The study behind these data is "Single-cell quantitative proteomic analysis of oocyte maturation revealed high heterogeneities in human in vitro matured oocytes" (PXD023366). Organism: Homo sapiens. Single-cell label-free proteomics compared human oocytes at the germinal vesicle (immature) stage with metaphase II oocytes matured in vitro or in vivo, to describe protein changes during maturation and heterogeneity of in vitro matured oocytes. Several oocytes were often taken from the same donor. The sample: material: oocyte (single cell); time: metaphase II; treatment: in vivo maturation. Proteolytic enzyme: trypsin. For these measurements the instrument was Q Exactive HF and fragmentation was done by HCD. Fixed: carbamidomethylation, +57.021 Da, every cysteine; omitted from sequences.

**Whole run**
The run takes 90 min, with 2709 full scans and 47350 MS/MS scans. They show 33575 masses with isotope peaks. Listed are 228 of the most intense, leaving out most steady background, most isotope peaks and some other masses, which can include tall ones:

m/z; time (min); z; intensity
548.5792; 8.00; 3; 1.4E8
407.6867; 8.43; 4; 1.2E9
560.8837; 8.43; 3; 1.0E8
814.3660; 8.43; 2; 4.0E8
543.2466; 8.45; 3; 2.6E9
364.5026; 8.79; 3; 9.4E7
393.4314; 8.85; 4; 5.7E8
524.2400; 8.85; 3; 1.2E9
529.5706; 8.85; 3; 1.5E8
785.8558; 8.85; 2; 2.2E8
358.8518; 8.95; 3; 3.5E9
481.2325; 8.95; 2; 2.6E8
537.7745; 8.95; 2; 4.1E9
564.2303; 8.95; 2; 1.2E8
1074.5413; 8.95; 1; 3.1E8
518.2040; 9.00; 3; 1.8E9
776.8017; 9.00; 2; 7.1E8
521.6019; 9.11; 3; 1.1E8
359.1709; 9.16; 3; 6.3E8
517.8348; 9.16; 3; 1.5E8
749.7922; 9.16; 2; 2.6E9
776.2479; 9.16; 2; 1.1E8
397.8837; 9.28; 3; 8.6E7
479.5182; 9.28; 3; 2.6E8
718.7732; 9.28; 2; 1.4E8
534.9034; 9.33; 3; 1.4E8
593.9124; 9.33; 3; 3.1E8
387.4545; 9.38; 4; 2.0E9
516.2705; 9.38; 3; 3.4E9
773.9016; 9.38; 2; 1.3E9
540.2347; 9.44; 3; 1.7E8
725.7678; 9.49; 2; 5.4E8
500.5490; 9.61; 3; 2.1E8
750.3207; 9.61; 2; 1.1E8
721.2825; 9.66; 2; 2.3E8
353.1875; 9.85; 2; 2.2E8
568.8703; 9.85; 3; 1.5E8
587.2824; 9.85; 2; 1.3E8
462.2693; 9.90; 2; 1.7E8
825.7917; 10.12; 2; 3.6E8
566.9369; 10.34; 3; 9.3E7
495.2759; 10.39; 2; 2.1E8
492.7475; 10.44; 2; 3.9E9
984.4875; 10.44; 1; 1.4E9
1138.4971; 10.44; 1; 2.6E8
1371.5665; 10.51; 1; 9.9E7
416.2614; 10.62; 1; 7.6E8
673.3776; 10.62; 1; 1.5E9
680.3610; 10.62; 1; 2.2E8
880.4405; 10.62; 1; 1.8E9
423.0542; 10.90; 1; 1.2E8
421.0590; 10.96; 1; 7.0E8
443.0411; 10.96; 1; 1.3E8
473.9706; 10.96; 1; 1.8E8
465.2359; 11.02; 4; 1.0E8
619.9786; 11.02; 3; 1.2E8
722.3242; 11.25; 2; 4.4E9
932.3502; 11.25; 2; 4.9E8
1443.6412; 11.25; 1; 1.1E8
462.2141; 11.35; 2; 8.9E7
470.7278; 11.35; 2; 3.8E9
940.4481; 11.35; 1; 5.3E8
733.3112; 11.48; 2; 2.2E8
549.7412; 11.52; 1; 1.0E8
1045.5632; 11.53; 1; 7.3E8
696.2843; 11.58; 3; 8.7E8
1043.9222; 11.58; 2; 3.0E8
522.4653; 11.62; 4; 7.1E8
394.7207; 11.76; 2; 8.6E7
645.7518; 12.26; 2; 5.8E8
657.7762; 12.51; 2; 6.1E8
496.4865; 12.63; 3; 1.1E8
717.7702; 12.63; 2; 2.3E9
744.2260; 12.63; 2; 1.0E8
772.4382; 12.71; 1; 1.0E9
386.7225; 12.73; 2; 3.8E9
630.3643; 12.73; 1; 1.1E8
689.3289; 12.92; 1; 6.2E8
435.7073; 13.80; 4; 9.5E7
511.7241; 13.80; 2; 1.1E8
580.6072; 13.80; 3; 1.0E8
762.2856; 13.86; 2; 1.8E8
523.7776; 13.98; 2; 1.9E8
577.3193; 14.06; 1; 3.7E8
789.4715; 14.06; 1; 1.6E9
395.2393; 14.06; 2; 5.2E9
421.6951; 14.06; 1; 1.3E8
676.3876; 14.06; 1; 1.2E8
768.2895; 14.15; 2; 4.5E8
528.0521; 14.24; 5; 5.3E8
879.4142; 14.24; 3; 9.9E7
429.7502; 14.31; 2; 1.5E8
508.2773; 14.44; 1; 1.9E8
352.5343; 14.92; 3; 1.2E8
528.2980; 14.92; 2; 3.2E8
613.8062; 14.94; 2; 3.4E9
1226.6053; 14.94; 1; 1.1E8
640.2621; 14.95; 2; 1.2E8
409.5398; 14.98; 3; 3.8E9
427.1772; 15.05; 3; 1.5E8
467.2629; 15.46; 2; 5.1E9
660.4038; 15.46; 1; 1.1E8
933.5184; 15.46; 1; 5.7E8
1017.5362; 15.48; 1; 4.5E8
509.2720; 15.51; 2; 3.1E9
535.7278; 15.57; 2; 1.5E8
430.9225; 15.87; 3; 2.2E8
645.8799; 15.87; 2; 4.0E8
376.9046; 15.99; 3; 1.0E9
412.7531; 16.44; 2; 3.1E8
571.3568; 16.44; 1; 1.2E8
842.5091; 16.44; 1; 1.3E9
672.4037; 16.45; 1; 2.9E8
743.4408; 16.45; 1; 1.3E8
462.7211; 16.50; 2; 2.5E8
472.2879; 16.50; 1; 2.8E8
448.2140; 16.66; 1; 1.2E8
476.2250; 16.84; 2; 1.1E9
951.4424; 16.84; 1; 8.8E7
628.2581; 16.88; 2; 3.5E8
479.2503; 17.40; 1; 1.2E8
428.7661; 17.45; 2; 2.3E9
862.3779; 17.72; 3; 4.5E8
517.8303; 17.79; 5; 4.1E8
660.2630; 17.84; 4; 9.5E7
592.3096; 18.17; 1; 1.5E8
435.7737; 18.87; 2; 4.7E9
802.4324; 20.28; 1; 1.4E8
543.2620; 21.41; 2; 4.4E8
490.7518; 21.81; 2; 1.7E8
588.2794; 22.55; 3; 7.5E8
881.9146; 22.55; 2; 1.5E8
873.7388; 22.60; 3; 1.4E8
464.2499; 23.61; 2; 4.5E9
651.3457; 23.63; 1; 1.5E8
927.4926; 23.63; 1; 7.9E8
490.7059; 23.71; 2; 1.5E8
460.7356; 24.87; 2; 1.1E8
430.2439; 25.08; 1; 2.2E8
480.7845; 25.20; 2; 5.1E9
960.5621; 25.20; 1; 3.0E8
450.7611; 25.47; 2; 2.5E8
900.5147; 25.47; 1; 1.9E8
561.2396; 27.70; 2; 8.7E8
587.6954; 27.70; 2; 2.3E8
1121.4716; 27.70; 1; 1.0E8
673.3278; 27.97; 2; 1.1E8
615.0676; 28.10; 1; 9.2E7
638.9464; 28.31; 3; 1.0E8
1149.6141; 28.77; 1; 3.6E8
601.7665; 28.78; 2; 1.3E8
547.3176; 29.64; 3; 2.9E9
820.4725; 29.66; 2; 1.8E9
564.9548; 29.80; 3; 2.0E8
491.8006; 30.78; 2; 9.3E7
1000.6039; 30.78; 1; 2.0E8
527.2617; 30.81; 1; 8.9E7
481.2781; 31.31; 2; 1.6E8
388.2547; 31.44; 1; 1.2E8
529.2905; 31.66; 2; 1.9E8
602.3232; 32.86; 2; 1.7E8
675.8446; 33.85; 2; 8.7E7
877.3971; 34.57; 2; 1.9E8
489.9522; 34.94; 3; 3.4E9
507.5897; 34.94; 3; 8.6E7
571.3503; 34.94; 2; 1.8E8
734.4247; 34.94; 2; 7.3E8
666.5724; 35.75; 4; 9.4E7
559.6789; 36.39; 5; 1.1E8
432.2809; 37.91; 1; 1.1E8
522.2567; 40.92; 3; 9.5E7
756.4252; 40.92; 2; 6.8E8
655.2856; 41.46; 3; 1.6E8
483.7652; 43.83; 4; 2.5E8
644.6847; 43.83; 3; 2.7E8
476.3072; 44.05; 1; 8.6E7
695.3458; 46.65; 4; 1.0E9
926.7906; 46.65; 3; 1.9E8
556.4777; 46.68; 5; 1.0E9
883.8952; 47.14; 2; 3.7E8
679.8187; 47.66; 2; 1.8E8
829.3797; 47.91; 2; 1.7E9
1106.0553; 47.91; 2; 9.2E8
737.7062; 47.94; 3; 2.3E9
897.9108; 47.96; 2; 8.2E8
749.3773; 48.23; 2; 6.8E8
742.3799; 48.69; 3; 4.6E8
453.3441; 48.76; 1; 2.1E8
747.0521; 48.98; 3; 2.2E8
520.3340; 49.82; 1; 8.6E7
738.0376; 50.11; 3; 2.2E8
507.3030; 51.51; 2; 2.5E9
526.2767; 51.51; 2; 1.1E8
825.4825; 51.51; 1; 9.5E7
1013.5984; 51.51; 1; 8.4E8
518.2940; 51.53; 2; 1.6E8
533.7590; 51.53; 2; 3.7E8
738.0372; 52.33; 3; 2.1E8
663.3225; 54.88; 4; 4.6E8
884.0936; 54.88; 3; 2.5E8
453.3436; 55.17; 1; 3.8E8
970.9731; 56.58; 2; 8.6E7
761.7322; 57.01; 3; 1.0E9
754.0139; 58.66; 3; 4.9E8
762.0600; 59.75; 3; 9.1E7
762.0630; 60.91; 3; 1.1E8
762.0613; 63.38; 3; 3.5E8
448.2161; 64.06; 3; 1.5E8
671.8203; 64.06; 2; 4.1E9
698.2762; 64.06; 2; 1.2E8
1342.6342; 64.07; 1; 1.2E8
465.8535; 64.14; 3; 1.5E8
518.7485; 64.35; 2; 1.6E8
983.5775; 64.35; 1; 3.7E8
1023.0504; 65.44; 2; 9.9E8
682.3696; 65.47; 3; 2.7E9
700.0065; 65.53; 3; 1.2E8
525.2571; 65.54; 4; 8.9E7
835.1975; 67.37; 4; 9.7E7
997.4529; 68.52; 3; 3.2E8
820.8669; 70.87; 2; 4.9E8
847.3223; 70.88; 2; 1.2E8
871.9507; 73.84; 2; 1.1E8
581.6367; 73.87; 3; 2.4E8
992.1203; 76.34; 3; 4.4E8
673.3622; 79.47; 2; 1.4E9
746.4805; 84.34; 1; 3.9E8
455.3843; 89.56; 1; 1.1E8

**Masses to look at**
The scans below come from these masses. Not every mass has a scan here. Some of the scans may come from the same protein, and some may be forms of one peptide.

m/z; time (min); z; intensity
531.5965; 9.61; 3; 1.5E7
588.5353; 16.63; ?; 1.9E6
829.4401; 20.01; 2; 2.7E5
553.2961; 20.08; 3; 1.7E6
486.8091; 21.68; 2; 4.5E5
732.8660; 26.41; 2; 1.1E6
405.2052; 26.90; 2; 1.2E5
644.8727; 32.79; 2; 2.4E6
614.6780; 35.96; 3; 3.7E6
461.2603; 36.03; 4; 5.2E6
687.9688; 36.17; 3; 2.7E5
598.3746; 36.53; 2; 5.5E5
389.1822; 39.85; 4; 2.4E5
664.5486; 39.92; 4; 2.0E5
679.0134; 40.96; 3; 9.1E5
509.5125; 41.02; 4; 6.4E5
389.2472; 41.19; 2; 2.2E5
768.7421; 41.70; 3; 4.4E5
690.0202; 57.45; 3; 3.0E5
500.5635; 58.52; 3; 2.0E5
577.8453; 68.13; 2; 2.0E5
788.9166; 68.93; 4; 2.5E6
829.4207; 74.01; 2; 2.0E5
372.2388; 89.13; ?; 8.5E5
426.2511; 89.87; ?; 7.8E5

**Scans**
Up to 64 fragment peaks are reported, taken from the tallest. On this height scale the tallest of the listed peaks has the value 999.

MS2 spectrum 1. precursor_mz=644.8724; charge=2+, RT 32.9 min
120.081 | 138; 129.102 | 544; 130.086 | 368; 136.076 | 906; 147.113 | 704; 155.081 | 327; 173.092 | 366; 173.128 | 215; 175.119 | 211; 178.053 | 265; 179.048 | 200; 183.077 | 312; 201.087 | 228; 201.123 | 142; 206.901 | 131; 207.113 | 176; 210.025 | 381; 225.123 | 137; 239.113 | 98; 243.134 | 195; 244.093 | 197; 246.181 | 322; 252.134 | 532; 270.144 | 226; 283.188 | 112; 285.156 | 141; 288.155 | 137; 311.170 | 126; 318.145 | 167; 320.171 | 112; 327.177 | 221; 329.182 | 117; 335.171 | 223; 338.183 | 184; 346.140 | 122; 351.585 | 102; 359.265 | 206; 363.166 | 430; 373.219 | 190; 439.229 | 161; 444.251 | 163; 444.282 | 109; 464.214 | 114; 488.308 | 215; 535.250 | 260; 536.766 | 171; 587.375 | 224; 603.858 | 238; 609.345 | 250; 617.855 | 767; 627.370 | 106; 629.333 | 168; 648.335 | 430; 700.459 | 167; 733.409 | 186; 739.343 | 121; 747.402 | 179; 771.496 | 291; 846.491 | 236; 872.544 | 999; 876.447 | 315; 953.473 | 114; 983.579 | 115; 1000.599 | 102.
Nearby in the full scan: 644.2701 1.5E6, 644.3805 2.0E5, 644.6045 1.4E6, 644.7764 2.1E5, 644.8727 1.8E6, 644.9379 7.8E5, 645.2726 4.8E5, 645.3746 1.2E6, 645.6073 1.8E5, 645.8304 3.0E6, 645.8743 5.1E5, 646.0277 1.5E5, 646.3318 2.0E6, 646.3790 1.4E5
Fragment assignments: {"129.102": "y1-H2O", "130.086": "y1-NH3", "147.113": "y1", "173.128": "a2", "201.123": "b2", "246.181": "y2", "359.265": "y3", "488.308": "y4", "587.375": "y5", "700.459": "y6"}
Interpretation: LSATESIVEIVK - 0.95

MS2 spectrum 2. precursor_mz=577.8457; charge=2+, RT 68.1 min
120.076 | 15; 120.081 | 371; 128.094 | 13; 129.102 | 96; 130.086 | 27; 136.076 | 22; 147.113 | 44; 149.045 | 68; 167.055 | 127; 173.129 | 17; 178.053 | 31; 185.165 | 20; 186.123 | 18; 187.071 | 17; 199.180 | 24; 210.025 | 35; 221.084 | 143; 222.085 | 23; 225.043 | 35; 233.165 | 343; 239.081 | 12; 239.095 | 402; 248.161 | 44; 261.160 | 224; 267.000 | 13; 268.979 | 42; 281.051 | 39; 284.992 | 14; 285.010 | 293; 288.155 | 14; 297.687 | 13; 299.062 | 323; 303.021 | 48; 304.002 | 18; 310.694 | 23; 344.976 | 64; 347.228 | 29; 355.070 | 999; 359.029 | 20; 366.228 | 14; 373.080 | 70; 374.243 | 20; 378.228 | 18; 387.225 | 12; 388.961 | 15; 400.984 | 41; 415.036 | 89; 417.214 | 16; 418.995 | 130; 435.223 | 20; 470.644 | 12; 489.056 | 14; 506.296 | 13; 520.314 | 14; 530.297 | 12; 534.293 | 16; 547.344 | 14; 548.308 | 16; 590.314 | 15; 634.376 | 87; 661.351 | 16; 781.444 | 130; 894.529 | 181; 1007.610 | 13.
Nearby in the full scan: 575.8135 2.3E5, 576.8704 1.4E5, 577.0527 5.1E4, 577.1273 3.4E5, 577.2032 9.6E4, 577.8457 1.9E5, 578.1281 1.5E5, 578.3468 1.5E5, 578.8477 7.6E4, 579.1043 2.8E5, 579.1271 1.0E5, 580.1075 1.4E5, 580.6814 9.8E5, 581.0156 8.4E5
Fragment assignments: {"120.081": "imm(F)", "129.102": "y1-H2O", "130.086": "y1-NH3", "147.113": "y1", "233.165": "a2", "248.161": "y2", "261.160": "b2", "288.155": "internal SSL", "347.228": "y3", "374.243": "b3", "387.225": "internal SSLV", "435.223": "internal LFSS", "547.344": "y5", "634.376": "y6", "781.444": "y7", "894.529": "y8", "1007.610": "y9"}
Interpretation: FLLFSSLVTK - 0.99

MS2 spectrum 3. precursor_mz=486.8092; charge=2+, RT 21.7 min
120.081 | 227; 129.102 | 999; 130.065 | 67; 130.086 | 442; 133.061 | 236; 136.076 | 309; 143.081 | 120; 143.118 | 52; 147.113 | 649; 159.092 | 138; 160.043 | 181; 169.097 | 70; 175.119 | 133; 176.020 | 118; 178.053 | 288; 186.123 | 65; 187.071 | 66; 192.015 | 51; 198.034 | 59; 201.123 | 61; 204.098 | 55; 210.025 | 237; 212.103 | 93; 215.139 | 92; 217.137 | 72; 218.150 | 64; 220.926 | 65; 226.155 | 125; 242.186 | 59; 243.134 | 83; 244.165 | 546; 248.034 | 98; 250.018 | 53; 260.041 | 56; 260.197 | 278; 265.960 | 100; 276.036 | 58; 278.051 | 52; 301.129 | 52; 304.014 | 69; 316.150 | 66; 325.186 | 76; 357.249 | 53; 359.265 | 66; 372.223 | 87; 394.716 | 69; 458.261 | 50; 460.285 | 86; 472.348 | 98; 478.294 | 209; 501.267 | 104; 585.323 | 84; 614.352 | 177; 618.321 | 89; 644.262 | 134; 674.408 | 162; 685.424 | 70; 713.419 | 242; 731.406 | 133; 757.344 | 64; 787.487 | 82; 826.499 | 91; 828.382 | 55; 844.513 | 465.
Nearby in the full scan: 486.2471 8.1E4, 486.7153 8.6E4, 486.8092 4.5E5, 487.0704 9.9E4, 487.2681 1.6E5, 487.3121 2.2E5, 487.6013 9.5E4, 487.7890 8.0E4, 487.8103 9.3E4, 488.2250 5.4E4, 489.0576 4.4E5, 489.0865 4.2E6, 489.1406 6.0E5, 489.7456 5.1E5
Fragment assignments: {"129.102": "y1-H2O", "130.086": "y1-NH3", "147.113": "y1", "169.097": "b2-NH3", "186.123": "b2", "242.186": "y2-H2O", "260.197": "y2", "316.150": "internal ISD", "359.265": "y3", "472.348": "y4", "478.294": "prec-NH3++", "501.267": "b5", "614.352": "b6", "674.408": "y6", "685.424": "a7", "713.419": "b7", "787.487": "y7", "826.499": "b8", "844.513": "y8"}
Interpretation: KGISDLVLK - 0.99

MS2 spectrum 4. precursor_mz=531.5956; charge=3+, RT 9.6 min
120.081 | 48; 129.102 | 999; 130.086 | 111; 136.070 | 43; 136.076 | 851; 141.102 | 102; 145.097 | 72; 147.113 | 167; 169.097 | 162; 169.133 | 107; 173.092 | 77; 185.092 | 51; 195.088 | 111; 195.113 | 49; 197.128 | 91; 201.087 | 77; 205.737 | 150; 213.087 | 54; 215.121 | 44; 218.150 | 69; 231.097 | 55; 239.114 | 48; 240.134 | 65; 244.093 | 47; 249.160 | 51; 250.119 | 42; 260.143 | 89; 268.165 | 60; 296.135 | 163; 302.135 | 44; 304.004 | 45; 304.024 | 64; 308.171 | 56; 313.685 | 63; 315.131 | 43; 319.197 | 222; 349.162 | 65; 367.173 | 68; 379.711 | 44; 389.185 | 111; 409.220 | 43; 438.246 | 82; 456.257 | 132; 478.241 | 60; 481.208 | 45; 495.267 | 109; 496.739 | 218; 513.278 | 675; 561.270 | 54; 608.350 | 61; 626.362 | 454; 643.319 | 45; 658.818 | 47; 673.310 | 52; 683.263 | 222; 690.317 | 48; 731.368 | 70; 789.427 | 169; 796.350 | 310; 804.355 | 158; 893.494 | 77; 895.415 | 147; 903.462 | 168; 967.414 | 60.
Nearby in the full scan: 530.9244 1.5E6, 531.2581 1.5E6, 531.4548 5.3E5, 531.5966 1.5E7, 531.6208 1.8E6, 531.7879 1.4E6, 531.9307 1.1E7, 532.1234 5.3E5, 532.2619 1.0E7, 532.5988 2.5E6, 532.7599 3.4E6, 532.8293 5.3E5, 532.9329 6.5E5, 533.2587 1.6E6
Fragment assignments: {"129.102": "y1-H2O", "130.086": "y1-NH3", "136.076": "imm(Y)", "145.097": "internal TA-CO", "147.113": "y1", "173.092": "internal TA", "195.088": "internal GH", "201.087": "internal AE", "213.087": "internal ET-H2O", "218.150": "y2", "231.097": "internal ET", "239.114": "internal HT", "244.093": "internal EN", "260.143": "b2", "296.135": "internal GHT", "302.135": "internal ETA", "308.171": "internal LGH", "313.685": "y6++", "315.131": "internal AEN", "319.197": "y3", "367.173": "internal GHTA", "389.185": "b3", "409.220": "internal LGHT", "438.246": "y4-H2O", "456.257": "y4", "495.267": "y5-H2O", "513.278": "y5", "561.270": "b5", "608.350": "y6-H2O", "626.362": "y6", "690.317": "b6", "731.368": "y13++", "789.427": "y7", "804.355": "b7", "903.462": "y8", "967.414": "b8"}
Interpretation: MKETAENYLGHTAK - 0.99

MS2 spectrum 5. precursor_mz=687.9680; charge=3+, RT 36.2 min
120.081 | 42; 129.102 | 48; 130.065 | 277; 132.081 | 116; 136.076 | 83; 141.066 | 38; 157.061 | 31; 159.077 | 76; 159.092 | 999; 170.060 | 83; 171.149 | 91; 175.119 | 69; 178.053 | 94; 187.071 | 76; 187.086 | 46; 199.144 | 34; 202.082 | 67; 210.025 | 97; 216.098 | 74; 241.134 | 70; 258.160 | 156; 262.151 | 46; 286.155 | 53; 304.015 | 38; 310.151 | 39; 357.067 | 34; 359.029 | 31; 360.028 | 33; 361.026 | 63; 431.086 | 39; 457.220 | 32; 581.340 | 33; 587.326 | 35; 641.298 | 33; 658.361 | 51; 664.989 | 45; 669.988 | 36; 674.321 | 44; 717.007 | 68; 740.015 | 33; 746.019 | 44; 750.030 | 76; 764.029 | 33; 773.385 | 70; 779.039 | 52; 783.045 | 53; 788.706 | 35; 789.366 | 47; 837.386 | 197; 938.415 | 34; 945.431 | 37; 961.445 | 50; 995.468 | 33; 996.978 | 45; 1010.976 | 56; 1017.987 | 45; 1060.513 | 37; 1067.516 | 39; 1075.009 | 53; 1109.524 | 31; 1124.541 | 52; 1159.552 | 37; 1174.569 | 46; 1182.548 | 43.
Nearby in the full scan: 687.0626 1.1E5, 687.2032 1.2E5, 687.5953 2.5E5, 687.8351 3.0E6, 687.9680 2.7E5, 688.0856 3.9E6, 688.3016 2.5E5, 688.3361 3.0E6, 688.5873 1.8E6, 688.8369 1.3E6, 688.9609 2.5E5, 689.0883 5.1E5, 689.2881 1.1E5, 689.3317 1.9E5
Fragment assignments: {"136.076": "imm(Y)", "159.077": "a2", "175.119": "y1", "187.071": "b2", "587.326": "y5", "658.361": "y6", "837.386": "y14++", "938.415": "y16++"}
Interpretation: GESDPAYQQYQDAANNLR plus a sodium ion in place of a proton (+21.982 Da), site not determined - 0.40; or something else - 0.60

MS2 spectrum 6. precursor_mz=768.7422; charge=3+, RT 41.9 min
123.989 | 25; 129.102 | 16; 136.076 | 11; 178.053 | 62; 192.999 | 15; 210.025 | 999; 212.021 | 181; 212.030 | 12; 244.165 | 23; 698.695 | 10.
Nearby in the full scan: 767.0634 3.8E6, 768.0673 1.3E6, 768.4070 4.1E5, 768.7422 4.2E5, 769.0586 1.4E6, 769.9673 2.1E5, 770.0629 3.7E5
Fragment assignments: {"136.076": "imm(Y)", "698.695": "y17+++"}
Interpretation: IPHLTISHGPWIDEEYKIR - 0.60; or something else - 0.40

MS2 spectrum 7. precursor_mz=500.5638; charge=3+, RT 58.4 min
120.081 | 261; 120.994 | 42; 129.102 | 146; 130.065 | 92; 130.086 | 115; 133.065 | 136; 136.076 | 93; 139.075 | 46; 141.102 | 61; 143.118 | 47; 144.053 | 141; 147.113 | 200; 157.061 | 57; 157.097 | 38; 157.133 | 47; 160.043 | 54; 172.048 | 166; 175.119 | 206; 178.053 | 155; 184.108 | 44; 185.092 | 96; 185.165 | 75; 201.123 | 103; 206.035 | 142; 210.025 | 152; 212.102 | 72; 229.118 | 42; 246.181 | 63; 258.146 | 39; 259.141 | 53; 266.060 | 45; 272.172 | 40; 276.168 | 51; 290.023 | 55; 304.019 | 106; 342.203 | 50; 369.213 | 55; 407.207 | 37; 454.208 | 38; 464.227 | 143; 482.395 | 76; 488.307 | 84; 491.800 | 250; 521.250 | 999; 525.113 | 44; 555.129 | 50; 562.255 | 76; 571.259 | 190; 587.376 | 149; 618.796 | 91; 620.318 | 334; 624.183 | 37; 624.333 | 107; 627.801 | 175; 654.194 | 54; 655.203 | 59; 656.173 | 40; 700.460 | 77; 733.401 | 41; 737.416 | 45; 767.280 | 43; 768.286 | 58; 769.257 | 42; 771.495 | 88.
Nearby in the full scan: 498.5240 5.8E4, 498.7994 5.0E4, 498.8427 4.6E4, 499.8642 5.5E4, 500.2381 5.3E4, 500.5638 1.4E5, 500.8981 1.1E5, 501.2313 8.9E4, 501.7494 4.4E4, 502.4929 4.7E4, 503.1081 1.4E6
Fragment assignments: {"175.119": "y1", "259.141": "y2-NH3", "276.168": "y2", "342.203": "internal EVI", "407.207": "y3", "464.227": "y4", "521.250": "y5", "555.129": "b5", "620.318": "y6", "654.194": "b6", "733.401": "y7", "767.280": "b7"}
Interpretation: SDIGEVILVGGMTR + an iron(III) ion in place of three protons (+52.911 Da) (site open) - 0.90

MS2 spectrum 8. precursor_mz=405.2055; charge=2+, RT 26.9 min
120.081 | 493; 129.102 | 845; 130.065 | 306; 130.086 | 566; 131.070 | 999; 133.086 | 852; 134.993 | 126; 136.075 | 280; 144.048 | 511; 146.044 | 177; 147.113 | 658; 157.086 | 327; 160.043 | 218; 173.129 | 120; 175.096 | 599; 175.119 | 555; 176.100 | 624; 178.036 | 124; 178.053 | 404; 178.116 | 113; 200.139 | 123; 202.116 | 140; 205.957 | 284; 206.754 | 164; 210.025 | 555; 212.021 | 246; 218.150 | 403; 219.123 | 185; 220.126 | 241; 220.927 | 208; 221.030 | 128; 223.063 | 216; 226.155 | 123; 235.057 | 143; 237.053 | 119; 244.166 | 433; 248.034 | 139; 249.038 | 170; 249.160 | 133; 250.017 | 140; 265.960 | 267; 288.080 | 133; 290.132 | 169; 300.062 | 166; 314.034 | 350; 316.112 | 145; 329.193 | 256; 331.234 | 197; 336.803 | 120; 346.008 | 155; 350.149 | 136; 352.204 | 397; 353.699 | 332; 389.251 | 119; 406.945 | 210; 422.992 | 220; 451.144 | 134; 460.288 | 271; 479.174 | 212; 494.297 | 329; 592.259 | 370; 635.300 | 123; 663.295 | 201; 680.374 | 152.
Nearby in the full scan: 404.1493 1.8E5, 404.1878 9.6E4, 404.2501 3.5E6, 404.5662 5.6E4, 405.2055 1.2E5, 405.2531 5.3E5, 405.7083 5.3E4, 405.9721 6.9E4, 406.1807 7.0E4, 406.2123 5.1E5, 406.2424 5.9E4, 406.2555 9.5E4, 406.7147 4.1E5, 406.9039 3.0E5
Fragment assignments: {"129.102": "y1-H2O", "130.086": "y1-NH3", "136.075": "imm(Y)", "147.113": "y1", "200.139": "y2-H2O", "218.150": "y2", "316.112": "b3", "331.234": "y3", "479.174": "b4", "494.297": "y4", "592.259": "b5", "635.300": "a6", "663.295": "b6"}
Interpretation: EEGYLAK - 0.95

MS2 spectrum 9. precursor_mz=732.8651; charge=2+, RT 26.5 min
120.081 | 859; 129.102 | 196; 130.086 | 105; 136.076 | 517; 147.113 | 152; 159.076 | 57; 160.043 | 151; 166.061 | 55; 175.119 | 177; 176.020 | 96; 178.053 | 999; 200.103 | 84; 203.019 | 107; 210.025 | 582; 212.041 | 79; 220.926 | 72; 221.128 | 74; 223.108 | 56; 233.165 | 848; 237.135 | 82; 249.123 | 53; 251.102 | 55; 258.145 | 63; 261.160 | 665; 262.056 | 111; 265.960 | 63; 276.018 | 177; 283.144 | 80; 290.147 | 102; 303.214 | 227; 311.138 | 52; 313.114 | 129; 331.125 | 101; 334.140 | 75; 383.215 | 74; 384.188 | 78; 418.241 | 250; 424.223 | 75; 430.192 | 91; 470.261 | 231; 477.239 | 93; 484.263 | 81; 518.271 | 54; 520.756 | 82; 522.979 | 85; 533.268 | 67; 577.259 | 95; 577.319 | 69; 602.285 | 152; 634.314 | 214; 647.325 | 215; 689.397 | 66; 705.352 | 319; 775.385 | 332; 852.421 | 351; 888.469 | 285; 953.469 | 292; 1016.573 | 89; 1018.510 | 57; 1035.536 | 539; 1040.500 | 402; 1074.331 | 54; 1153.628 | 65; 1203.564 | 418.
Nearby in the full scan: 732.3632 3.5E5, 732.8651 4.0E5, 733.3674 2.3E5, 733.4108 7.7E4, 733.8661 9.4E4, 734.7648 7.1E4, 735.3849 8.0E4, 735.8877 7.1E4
Fragment assignments: {"120.081": "imm(F)", "136.076": "imm(Y)", "175.119": "y1", "258.145": "internal TGV", "313.114": "b4-H2O", "331.125": "b4", "383.215": "y3", "430.192": "b5", "484.263": "y4", "518.271": "y8++", "577.259": "b6", "647.325": "y5", "775.385": "y6", "888.469": "y7", "1018.510": "y8-NH3", "1035.536": "y8"}
Interpretation: GDTGVFLQYTHAR - 0.99

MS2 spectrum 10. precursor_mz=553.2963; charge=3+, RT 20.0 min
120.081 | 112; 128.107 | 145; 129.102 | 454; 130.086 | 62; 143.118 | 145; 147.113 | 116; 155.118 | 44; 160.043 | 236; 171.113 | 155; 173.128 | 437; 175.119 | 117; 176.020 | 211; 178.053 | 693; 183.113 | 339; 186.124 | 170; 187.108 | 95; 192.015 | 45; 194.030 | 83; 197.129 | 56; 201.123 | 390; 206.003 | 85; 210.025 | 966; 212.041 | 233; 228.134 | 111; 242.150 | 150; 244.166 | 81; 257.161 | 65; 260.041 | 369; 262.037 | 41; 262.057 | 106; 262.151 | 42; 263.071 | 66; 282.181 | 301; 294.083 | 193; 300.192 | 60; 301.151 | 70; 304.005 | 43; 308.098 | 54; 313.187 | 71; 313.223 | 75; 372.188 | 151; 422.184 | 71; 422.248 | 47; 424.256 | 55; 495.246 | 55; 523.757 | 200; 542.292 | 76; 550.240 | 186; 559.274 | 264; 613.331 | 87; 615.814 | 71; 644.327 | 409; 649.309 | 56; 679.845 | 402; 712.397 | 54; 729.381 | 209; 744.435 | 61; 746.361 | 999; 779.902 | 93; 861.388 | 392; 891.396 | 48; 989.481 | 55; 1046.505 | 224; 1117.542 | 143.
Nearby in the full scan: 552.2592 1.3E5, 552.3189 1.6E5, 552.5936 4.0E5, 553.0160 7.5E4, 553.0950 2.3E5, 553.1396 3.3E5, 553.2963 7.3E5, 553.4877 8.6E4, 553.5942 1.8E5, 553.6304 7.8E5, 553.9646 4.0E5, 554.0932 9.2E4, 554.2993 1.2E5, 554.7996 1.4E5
Fragment assignments: {"143.118": "internal VA-CO", "171.113": "internal VA", "173.128": "a2", "175.119": "y1", "183.113": "b2-H2O", "186.124": "internal GK", "197.129": "internal PV", "201.123": "b2", "228.134": "internal VQ", "242.150": "internal AGL", "257.161": "internal AGK", "262.151": "y2", "282.181": "b3-H2O", "300.192": "b3", "301.151": "internal GKD", "313.187": "internal AGLA", "372.188": "internal AGKD", "422.184": "y3", "495.246": "y8++", "523.757": "y9++", "550.240": "y4", "559.274": "y10++", "615.814": "y11++", "644.327": "y12++", "649.309": "y5", "679.845": "y13++", "729.381": "y14++", "746.361": "y6", "779.902": "y15++", "861.388": "y7", "989.481": "y8", "1046.505": "y9", "1117.542": "y10"}
Interpretation: VTVAGLAGKDPVQCSR - 0.99

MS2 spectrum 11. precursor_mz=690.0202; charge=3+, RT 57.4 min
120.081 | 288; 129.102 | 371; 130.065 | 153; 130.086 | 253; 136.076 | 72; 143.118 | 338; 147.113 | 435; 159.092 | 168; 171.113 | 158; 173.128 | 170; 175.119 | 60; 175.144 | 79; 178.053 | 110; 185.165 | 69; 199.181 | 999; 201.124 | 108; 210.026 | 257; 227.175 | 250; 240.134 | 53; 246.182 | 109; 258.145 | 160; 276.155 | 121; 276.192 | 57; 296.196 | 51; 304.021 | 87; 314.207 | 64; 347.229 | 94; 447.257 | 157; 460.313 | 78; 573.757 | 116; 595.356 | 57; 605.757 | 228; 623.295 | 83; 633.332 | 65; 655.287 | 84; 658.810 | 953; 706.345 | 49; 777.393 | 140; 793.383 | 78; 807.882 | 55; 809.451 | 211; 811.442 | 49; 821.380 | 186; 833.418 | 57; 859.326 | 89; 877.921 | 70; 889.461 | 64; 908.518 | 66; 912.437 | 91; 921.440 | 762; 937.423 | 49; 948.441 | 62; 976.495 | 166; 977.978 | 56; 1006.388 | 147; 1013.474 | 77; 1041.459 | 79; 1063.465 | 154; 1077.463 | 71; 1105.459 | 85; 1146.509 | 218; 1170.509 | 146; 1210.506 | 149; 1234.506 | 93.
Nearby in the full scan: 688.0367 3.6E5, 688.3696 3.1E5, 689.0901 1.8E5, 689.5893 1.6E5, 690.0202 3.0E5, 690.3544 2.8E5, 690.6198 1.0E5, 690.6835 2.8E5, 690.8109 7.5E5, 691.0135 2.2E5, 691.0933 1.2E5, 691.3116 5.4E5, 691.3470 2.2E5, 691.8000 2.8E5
Fragment assignments: {"129.102": "y1-H2O", "130.086": "y1-NH3", "147.113": "y1", "199.181": "a2", "227.175": "b2", "240.134": "internal LSG-H2O", "246.182": "y2", "258.145": "internal LSG", "296.196": "b3-H2O", "314.207": "b3", "347.229": "y3", "460.313": "y4", "821.380": "y15++", "877.921": "y16++", "889.461": "y8", "912.437": "y17-H2O++", "921.440": "y17++", "976.495": "y9", "977.978": "y18++"}
Interpretation: LISLTDENALSGNEELTVK + a sodium ion in place of a proton (+21.982 Da) (site open) - 0.90

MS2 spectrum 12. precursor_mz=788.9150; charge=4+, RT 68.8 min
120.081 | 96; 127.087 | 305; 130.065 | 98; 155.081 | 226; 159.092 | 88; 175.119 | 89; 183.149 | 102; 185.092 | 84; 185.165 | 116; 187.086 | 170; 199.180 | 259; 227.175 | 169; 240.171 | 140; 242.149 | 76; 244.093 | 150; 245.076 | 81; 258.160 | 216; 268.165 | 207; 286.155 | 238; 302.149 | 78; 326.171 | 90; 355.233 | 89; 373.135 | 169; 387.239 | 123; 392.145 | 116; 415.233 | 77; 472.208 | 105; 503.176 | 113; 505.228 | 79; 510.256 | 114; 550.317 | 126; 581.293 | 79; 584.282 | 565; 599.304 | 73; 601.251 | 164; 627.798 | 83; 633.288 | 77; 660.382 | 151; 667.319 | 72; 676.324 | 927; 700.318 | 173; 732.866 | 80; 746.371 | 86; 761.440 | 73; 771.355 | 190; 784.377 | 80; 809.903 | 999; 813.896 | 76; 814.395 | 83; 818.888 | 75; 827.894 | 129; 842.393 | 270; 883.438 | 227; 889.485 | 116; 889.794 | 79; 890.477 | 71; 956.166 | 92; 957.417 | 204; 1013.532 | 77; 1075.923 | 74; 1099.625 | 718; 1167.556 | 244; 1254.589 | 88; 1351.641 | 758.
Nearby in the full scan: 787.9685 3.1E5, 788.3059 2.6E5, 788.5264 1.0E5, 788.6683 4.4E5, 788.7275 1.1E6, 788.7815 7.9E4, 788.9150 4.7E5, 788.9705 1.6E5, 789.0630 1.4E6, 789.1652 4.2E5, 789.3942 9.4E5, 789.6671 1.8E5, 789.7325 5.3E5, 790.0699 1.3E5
Fragment assignments: {"120.081": "imm(F)", "159.092": "imm(W)", "175.119": "y1", "258.160": "a2", "286.155": "b2", "550.317": "y10++", "660.382": "y6", "889.485": "y8", "956.166": "y26+++", "1099.625": "y10"}
Interpretation: VWSLTGQVAEDRFPESHLPIQTPGAFLR via the M+1 peak - 0.60; or something else - 0.40

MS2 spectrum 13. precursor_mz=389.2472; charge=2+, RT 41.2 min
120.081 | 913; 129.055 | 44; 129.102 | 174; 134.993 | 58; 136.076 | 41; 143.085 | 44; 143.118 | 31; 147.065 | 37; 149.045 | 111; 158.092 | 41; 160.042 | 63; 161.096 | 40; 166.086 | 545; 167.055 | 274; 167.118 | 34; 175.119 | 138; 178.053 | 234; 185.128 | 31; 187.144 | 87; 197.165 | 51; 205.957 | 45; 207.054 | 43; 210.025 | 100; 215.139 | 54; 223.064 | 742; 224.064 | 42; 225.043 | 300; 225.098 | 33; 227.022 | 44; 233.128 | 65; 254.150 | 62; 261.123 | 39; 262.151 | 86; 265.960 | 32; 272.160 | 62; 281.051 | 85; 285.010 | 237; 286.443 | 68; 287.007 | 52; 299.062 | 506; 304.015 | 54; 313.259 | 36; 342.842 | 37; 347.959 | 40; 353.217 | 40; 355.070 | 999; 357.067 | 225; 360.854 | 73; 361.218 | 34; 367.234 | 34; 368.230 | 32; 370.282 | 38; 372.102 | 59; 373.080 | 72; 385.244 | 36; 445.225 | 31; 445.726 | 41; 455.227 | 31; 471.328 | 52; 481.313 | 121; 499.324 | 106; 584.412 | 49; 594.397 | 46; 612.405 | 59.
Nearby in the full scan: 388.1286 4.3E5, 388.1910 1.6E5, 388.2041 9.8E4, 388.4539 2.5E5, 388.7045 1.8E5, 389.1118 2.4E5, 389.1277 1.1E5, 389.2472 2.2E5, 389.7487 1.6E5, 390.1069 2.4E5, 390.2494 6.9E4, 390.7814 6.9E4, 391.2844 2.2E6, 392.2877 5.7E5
Fragment assignments: nothing assigned
Interpretation: no peptide assigned

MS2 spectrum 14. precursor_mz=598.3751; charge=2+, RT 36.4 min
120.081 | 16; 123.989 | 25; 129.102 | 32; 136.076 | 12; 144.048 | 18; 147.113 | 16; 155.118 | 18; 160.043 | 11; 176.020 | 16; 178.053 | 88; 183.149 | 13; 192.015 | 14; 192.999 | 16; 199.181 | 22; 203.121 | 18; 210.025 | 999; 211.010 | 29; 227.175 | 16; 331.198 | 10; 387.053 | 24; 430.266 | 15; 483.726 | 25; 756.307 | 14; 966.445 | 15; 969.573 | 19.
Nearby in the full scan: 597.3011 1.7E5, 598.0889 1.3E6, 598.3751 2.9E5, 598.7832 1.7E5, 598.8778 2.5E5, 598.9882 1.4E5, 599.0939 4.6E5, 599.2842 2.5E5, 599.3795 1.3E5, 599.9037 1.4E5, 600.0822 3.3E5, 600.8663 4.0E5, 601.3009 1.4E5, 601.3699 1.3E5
Fragment assignments: {"129.102": "y1-H2O", "147.113": "y1", "199.181": "a2", "227.175": "b2", "430.266": "y4", "969.573": "y9"}
Interpretation: LLAQQLVSPVK - 0.90

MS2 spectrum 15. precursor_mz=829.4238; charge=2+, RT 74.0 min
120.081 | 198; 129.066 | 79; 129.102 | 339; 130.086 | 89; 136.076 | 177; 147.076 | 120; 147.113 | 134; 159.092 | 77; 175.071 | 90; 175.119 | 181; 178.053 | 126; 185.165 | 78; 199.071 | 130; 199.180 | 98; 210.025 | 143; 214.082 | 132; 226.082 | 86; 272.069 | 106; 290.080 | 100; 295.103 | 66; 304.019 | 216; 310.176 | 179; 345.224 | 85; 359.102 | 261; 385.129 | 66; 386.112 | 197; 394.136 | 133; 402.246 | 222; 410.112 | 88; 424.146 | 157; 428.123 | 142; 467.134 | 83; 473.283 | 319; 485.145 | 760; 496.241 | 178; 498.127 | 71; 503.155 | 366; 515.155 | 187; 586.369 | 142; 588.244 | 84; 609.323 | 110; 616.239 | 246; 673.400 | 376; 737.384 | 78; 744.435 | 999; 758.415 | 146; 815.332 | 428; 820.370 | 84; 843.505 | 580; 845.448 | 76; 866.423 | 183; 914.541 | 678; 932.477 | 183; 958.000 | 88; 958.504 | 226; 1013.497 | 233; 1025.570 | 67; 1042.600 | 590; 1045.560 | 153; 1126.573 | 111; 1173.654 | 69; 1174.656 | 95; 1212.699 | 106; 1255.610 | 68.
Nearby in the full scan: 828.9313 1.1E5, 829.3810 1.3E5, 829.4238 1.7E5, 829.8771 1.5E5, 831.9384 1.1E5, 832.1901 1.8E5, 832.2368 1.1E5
Fragment assignments: {"129.066": "internal AG", "147.076": "internal SS-CO", "175.071": "internal SS", "175.119": "y1", "272.069": "b2", "345.224": "y3", "359.102": "b3", "402.246": "y4", "428.123": "b4-H2O", "473.283": "y5", "485.145": "b5-H2O", "503.155": "b5", "586.369": "y6", "588.244": "a6", "616.239": "b6", "673.400": "y7", "744.435": "y8", "815.332": "b8", "843.505": "y9", "914.541": "y10", "1025.570": "y11-NH3", "1042.600": "y11", "1212.699": "y13"}
Interpretation: [-17.0265]-QCSSGLQAVASIAGGIR - 0.99

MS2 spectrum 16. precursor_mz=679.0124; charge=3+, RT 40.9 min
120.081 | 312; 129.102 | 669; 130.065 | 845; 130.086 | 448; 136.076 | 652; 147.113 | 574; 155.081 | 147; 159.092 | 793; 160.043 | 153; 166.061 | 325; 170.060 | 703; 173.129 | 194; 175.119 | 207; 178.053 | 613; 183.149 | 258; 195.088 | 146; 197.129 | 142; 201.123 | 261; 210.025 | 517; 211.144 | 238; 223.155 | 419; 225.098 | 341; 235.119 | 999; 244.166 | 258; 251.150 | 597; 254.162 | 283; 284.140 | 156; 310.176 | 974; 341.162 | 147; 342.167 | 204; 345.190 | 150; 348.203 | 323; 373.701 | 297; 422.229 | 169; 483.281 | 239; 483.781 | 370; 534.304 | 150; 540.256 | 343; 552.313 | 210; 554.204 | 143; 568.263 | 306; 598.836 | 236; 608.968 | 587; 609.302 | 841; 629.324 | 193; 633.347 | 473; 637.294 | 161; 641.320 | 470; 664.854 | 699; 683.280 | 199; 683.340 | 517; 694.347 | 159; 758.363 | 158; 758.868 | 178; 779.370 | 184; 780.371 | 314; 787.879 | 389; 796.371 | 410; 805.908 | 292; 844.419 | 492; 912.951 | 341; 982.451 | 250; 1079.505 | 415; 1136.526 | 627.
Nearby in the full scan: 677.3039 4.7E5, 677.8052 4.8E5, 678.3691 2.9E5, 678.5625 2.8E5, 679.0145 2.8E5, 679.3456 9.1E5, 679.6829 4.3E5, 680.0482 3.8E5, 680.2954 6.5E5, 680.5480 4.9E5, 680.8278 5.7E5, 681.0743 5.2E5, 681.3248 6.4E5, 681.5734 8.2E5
Fragment assignments: {"129.102": "y1-H2O", "130.086": "y1-NH3", "136.076": "imm(Y)", "147.113": "y1", "159.092": "imm(W)", "183.149": "a2", "211.144": "b2", "310.176": "y2", "341.162": "internal GPW", "348.203": "b3", "540.256": "y8++", "568.263": "y4", "608.968": "y15+++", "609.302": "y15+++ iso1", "637.294": "y10++", "641.320": "y16+++", "779.370": "y13-NH3++", "787.879": "y13++", "796.371": "y6", "844.419": "y14++", "912.951": "y15++", "982.451": "y7", "1079.505": "y8", "1136.526": "y9"}
Interpretation: IPHLTISHGPWIDEEYK - 0.99

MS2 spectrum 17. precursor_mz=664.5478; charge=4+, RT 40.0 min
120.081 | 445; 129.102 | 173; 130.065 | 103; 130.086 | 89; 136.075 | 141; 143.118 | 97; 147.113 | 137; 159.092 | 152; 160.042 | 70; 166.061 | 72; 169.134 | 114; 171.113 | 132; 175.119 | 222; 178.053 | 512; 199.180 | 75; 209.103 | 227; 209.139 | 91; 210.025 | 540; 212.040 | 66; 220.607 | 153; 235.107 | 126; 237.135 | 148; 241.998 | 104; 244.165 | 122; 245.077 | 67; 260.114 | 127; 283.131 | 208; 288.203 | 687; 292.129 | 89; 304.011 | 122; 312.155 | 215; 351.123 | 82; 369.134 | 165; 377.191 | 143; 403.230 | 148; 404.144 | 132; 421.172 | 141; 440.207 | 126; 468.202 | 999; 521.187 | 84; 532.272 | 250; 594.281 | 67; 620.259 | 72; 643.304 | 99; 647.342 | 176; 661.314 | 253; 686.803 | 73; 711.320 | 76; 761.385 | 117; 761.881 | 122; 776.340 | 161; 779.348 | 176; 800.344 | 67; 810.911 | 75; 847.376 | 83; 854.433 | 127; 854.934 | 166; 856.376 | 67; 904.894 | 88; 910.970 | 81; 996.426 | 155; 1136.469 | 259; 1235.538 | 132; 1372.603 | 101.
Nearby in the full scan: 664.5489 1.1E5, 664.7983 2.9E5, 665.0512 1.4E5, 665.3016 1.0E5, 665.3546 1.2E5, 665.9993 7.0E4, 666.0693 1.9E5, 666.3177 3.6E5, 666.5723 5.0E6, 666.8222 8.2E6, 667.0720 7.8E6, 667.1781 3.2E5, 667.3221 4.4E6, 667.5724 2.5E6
Fragment assignments: {"120.081": "imm(F)", "175.119": "y1", "209.103": "b2", "209.139": "internal VH-CO", "237.135": "internal VH", "245.077": "internal DE", "283.131": "b5++", "288.203": "y2", "312.155": "internal PVD", "351.123": "b3-H2O", "369.134": "b3", "403.230": "y3", "440.207": "a4", "468.202": "b4", "521.187": "internal DFEE", "532.272": "y4", "643.304": "y5-H2O", "661.314": "y5", "686.803": "y12++", "776.340": "y6", "779.348": "b7", "847.376": "y7", "856.376": "y15-H2O++", "904.894": "b16++", "996.426": "y17++", "1136.469": "y10", "1235.538": "y11", "1372.603": "y12"}
Interpretation: HACVPVDFEEVHVSSN[+0.9840]ADEEDIR - 0.95

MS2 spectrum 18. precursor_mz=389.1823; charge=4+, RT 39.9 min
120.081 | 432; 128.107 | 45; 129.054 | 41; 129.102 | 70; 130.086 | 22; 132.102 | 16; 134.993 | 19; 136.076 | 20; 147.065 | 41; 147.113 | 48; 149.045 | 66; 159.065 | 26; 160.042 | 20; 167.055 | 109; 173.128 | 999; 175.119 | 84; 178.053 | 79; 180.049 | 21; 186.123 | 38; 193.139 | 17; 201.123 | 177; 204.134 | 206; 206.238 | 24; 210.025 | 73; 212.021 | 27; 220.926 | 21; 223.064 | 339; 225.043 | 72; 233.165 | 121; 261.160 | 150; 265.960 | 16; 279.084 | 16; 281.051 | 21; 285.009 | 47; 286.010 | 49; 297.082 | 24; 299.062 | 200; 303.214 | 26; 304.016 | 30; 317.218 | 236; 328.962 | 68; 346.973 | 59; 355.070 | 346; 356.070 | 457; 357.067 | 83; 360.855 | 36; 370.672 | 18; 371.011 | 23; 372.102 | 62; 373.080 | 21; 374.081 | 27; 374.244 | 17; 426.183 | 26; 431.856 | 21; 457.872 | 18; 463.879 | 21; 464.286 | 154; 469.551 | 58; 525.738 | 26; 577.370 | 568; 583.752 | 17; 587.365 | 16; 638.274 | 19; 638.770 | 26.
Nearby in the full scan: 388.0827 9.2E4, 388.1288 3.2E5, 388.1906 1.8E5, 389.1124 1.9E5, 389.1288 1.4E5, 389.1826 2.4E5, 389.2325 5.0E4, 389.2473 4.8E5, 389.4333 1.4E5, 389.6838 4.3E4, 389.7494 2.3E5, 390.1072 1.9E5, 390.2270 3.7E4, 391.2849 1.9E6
Fragment assignments: {"120.081": "imm(F)", "136.076": "imm(Y)", "175.119": "y1", "233.165": "a2", "261.160": "b2", "303.214": "y2", "370.672": "y6++", "431.856": "y10+++", "469.551": "y11+++", "525.738": "y8++", "587.365": "y5", "638.274": "y10-H2O++", "638.770": "y10-NH3++"}
Interpretation: FLQDYFDGNLKR with a calcium ion in place of two protons (+37.947 Da) (unlocalised) - 0.55; or something else - 0.45

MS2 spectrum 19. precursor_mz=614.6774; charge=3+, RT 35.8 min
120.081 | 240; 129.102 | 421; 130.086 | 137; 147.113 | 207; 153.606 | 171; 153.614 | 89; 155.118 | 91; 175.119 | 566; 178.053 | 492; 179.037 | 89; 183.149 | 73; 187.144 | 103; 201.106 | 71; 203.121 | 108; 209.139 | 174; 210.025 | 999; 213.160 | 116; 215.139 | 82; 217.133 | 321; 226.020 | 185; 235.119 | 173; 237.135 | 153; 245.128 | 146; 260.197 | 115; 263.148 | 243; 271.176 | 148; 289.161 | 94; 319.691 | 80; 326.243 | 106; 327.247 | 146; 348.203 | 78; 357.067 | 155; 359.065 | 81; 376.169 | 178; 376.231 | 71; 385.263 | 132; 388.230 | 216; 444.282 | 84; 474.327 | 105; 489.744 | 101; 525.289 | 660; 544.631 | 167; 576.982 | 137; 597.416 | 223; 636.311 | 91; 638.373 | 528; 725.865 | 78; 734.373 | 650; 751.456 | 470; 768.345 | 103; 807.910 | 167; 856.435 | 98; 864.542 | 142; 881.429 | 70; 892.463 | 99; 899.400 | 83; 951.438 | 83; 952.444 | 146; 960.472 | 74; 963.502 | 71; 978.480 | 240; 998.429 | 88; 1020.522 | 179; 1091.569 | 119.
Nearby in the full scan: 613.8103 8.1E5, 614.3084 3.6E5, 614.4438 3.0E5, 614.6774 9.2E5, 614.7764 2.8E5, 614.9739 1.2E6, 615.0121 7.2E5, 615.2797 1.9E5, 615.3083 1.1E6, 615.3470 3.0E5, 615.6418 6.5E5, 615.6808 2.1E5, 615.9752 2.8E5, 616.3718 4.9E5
Fragment assignments: {"175.119": "y1", "183.149": "a2", "263.148": "y4++", "289.161": "y2", "319.691": "y5++", "348.203": "b3", "376.231": "y6++", "388.230": "y3", "489.744": "b9++", "525.289": "y4", "544.631": "y14+++", "576.982": "y15+++", "638.373": "y5", "751.456": "y6", "864.542": "y7", "960.472": "b9-H2O", "978.480": "b9", "1091.569": "b10"}
Interpretation: IPHVQGMSQILIHVNR - 0.99
Apparently also in the isolation window: MPFPVNHGASSEDTLLK [z=3] - y1 147.113, y2 260.197, b3 376.169, y4 474.327, y8 892.463, y9 963.502, y10 1020.522

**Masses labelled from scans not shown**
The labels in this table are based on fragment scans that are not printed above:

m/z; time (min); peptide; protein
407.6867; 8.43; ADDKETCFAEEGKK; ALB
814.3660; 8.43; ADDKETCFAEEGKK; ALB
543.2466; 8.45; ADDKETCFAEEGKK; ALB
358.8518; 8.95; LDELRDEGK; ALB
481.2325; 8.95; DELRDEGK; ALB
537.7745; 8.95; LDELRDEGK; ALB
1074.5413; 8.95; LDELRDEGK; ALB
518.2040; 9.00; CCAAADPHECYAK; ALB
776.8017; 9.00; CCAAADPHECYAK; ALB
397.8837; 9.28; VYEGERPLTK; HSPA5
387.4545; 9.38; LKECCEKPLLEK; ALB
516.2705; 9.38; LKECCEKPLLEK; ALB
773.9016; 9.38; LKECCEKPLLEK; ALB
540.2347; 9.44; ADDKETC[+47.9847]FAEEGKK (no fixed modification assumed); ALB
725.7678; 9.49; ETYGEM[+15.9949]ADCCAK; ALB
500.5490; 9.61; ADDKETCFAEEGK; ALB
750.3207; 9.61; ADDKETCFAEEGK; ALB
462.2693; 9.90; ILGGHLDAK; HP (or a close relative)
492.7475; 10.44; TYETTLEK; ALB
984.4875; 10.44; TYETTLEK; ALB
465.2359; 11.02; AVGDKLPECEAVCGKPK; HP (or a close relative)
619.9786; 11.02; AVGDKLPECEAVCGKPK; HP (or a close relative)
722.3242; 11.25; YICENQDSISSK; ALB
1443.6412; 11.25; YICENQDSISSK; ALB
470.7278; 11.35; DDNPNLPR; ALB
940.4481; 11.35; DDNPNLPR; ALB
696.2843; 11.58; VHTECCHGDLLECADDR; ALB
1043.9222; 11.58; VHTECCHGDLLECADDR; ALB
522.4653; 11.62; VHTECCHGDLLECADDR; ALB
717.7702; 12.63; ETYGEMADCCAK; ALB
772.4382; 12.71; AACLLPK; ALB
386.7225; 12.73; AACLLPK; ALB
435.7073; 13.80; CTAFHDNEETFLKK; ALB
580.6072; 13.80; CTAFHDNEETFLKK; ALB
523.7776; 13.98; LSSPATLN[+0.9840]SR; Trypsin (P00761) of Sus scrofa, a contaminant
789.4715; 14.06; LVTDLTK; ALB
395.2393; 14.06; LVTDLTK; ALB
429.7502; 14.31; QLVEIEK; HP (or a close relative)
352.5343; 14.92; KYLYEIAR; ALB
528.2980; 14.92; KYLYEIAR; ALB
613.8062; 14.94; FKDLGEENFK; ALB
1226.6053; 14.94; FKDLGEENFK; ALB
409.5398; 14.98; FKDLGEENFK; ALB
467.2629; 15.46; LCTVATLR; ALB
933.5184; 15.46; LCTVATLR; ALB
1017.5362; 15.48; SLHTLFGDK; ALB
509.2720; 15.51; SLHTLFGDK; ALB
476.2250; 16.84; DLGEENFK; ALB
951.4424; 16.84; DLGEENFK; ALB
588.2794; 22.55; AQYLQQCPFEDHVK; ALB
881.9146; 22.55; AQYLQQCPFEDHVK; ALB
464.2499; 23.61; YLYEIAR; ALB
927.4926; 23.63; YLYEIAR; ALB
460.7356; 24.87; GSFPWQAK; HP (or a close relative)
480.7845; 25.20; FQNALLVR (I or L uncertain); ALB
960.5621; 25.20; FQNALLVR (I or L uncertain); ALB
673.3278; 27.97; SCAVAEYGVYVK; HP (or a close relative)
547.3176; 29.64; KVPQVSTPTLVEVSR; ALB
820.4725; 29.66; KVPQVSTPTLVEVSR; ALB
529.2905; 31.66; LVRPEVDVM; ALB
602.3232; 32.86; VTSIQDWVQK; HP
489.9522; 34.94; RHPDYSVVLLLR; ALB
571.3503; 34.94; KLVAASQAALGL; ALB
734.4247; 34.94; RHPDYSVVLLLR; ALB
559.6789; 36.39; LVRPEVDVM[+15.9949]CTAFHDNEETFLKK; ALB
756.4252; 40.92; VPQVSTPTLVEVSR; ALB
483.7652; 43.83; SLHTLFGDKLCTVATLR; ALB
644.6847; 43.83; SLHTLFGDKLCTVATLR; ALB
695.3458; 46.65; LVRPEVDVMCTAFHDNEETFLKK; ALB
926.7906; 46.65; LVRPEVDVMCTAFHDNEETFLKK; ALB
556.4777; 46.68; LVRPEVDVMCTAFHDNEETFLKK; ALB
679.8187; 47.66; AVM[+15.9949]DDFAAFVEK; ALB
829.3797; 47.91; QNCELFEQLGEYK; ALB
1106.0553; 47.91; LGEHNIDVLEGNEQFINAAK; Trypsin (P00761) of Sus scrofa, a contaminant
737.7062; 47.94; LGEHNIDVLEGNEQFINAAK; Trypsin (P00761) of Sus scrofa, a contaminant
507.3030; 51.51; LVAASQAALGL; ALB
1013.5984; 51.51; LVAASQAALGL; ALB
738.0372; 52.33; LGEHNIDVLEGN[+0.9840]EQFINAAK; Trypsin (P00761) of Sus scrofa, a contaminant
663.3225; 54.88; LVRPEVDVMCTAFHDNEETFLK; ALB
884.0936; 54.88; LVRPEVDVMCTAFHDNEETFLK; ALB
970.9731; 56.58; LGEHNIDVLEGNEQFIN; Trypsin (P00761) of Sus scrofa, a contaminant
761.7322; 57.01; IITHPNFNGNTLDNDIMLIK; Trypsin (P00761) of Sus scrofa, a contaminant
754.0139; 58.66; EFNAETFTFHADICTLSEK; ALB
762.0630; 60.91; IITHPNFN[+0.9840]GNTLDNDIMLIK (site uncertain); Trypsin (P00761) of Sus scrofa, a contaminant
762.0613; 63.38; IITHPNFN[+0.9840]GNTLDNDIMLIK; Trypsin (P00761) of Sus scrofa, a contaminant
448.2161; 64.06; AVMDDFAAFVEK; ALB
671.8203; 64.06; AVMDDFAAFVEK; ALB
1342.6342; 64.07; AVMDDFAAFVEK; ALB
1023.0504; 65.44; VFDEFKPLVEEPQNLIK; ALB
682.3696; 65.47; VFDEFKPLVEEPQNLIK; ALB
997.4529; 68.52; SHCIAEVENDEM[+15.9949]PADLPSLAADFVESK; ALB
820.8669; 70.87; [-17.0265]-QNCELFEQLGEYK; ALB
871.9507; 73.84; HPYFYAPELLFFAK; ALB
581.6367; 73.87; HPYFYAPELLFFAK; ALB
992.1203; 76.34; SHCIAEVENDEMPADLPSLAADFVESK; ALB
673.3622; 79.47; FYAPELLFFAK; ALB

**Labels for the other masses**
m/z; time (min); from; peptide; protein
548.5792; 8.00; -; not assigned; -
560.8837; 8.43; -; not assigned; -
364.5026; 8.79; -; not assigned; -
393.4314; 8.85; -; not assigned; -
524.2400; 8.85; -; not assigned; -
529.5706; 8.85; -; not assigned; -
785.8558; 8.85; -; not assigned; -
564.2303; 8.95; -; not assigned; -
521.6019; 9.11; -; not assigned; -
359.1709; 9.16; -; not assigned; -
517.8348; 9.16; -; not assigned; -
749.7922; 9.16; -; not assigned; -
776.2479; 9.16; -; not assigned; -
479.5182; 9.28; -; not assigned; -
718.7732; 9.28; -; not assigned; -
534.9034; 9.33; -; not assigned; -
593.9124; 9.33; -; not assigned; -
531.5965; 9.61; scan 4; MKETAENYLGHTAK; HSPA9
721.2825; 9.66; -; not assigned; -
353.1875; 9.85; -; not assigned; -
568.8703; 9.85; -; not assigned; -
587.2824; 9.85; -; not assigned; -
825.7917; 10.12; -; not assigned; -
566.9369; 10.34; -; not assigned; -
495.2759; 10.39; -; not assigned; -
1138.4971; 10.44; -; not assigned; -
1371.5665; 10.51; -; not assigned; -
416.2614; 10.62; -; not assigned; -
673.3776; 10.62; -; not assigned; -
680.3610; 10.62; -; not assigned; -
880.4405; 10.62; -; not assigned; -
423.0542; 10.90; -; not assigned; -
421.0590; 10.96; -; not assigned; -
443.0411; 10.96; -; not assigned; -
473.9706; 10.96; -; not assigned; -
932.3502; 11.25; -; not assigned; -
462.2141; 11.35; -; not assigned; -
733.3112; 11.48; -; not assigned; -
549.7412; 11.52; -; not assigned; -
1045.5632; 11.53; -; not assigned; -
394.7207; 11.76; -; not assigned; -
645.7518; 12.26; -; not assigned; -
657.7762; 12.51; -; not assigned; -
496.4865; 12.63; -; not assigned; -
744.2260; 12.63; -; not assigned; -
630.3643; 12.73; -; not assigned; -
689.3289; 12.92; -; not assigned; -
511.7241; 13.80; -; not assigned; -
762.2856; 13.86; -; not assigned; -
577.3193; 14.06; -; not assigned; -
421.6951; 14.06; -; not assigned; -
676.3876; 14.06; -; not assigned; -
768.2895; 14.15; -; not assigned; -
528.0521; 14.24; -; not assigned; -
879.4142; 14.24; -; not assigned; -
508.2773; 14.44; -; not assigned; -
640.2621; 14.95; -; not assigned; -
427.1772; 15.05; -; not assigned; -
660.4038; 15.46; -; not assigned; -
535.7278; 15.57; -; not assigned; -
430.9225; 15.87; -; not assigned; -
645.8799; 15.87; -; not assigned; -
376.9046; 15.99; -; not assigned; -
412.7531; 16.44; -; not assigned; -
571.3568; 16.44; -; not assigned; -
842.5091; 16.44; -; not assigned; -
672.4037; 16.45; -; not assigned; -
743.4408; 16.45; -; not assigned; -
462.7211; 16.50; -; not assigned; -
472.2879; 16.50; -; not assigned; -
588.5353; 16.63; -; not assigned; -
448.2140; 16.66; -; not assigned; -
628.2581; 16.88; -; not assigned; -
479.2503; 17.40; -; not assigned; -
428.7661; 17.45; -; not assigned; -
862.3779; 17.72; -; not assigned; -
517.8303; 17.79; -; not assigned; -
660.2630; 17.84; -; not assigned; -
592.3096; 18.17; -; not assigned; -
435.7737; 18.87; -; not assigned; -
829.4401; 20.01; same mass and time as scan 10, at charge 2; VTVAGLAGKDPVQCSR; PARK7
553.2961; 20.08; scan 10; VTVAGLAGKDPVQCSR; PARK7
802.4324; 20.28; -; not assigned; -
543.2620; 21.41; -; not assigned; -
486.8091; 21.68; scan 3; KGISDLVLK; ABCD3
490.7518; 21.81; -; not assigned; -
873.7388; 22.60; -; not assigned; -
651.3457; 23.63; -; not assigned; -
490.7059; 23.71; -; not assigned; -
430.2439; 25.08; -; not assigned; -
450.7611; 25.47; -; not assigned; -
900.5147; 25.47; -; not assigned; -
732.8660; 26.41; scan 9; GDTGVFLQYTHAR; RARS2
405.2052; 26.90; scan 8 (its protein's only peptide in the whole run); EEGYLAK; DNMT1 (or a close relative) (rests on one peptide)
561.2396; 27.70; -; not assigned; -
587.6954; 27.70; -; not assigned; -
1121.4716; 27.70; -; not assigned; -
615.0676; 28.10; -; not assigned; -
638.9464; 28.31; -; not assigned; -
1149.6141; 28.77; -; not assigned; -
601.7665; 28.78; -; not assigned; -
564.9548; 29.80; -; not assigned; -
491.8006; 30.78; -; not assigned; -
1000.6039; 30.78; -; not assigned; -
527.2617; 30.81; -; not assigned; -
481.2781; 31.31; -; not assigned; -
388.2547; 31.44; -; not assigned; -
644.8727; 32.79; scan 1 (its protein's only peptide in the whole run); LSATESIVEIVK; EIF4G3 (rests on one peptide)
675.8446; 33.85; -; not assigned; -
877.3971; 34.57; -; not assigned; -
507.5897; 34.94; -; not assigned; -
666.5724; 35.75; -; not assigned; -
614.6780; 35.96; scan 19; IPHVQGMSQILIHVNR; KHDC3L
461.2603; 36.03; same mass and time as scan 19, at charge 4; IPHVQGMSQILIHVNR; KHDC3L
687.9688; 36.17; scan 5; GESDPAYQQYQDAANNLR and a sodium ion in place of a proton (+21.982 Da), position not fixed by the fragments (only a guess); PDIA4, if the peptide is right
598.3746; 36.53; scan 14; LLAQQLVSPVK; MCAT
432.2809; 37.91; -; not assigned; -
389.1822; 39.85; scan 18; FLQDYFDGNLKR with a calcium ion in place of two protons (+37.947 Da); the site is not settled (uncertain); PDIA3, if the peptide is right
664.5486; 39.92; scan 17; HACVPVDFEEVHVSSN[+0.9840]ADEEDIR; IDH3G
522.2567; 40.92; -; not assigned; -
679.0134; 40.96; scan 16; IPHLTISHGPWIDEEYK; NLRP9
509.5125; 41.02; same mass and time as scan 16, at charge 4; IPHLTISHGPWIDEEYK; NLRP9
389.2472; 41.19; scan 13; not assigned; -
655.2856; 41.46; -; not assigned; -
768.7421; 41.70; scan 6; IPHLTISHGPWIDEEYKIR (uncertain); NLRP9, if the peptide is right
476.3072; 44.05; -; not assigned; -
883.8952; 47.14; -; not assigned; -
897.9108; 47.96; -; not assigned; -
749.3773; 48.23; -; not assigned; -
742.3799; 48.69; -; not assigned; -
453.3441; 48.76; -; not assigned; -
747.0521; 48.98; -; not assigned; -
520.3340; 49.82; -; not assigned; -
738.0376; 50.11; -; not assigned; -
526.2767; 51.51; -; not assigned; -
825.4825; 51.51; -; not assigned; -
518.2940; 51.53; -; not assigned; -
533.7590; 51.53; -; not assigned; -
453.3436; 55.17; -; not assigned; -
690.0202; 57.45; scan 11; LISLTDENALSGNEELTVK with a sodium ion in place of a proton (+21.982 Da); the site is not settled; HSP90B1
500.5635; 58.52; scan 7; SDIGEVILVGGMTR with an iron(III) ion in place of three protons (+52.911 Da); the site is not settled; HSPA9
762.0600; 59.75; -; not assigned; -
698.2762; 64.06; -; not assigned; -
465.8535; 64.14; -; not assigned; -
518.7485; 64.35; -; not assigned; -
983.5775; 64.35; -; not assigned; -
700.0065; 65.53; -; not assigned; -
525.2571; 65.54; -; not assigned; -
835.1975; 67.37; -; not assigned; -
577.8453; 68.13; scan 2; FLLFSSLVTK; NOMO1 (or a close relative)
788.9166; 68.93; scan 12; VWSLTGQVAEDRFPESHLPIQTPGAFLR via the M+1 peak (uncertain); TLE6, if the peptide is right
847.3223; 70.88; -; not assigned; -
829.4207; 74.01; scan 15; [-17.0265]-QCSSGLQAVASIAGGIR; ACAA1
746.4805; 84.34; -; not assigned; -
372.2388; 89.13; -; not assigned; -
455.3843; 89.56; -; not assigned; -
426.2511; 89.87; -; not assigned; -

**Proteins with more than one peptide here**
- Scans 4 and 7: 2 peptides of Stress-70 protein, mitochondrial (HSPA9, P38646). These scans cover residues 174-187 and 378-391 of its 679 residues.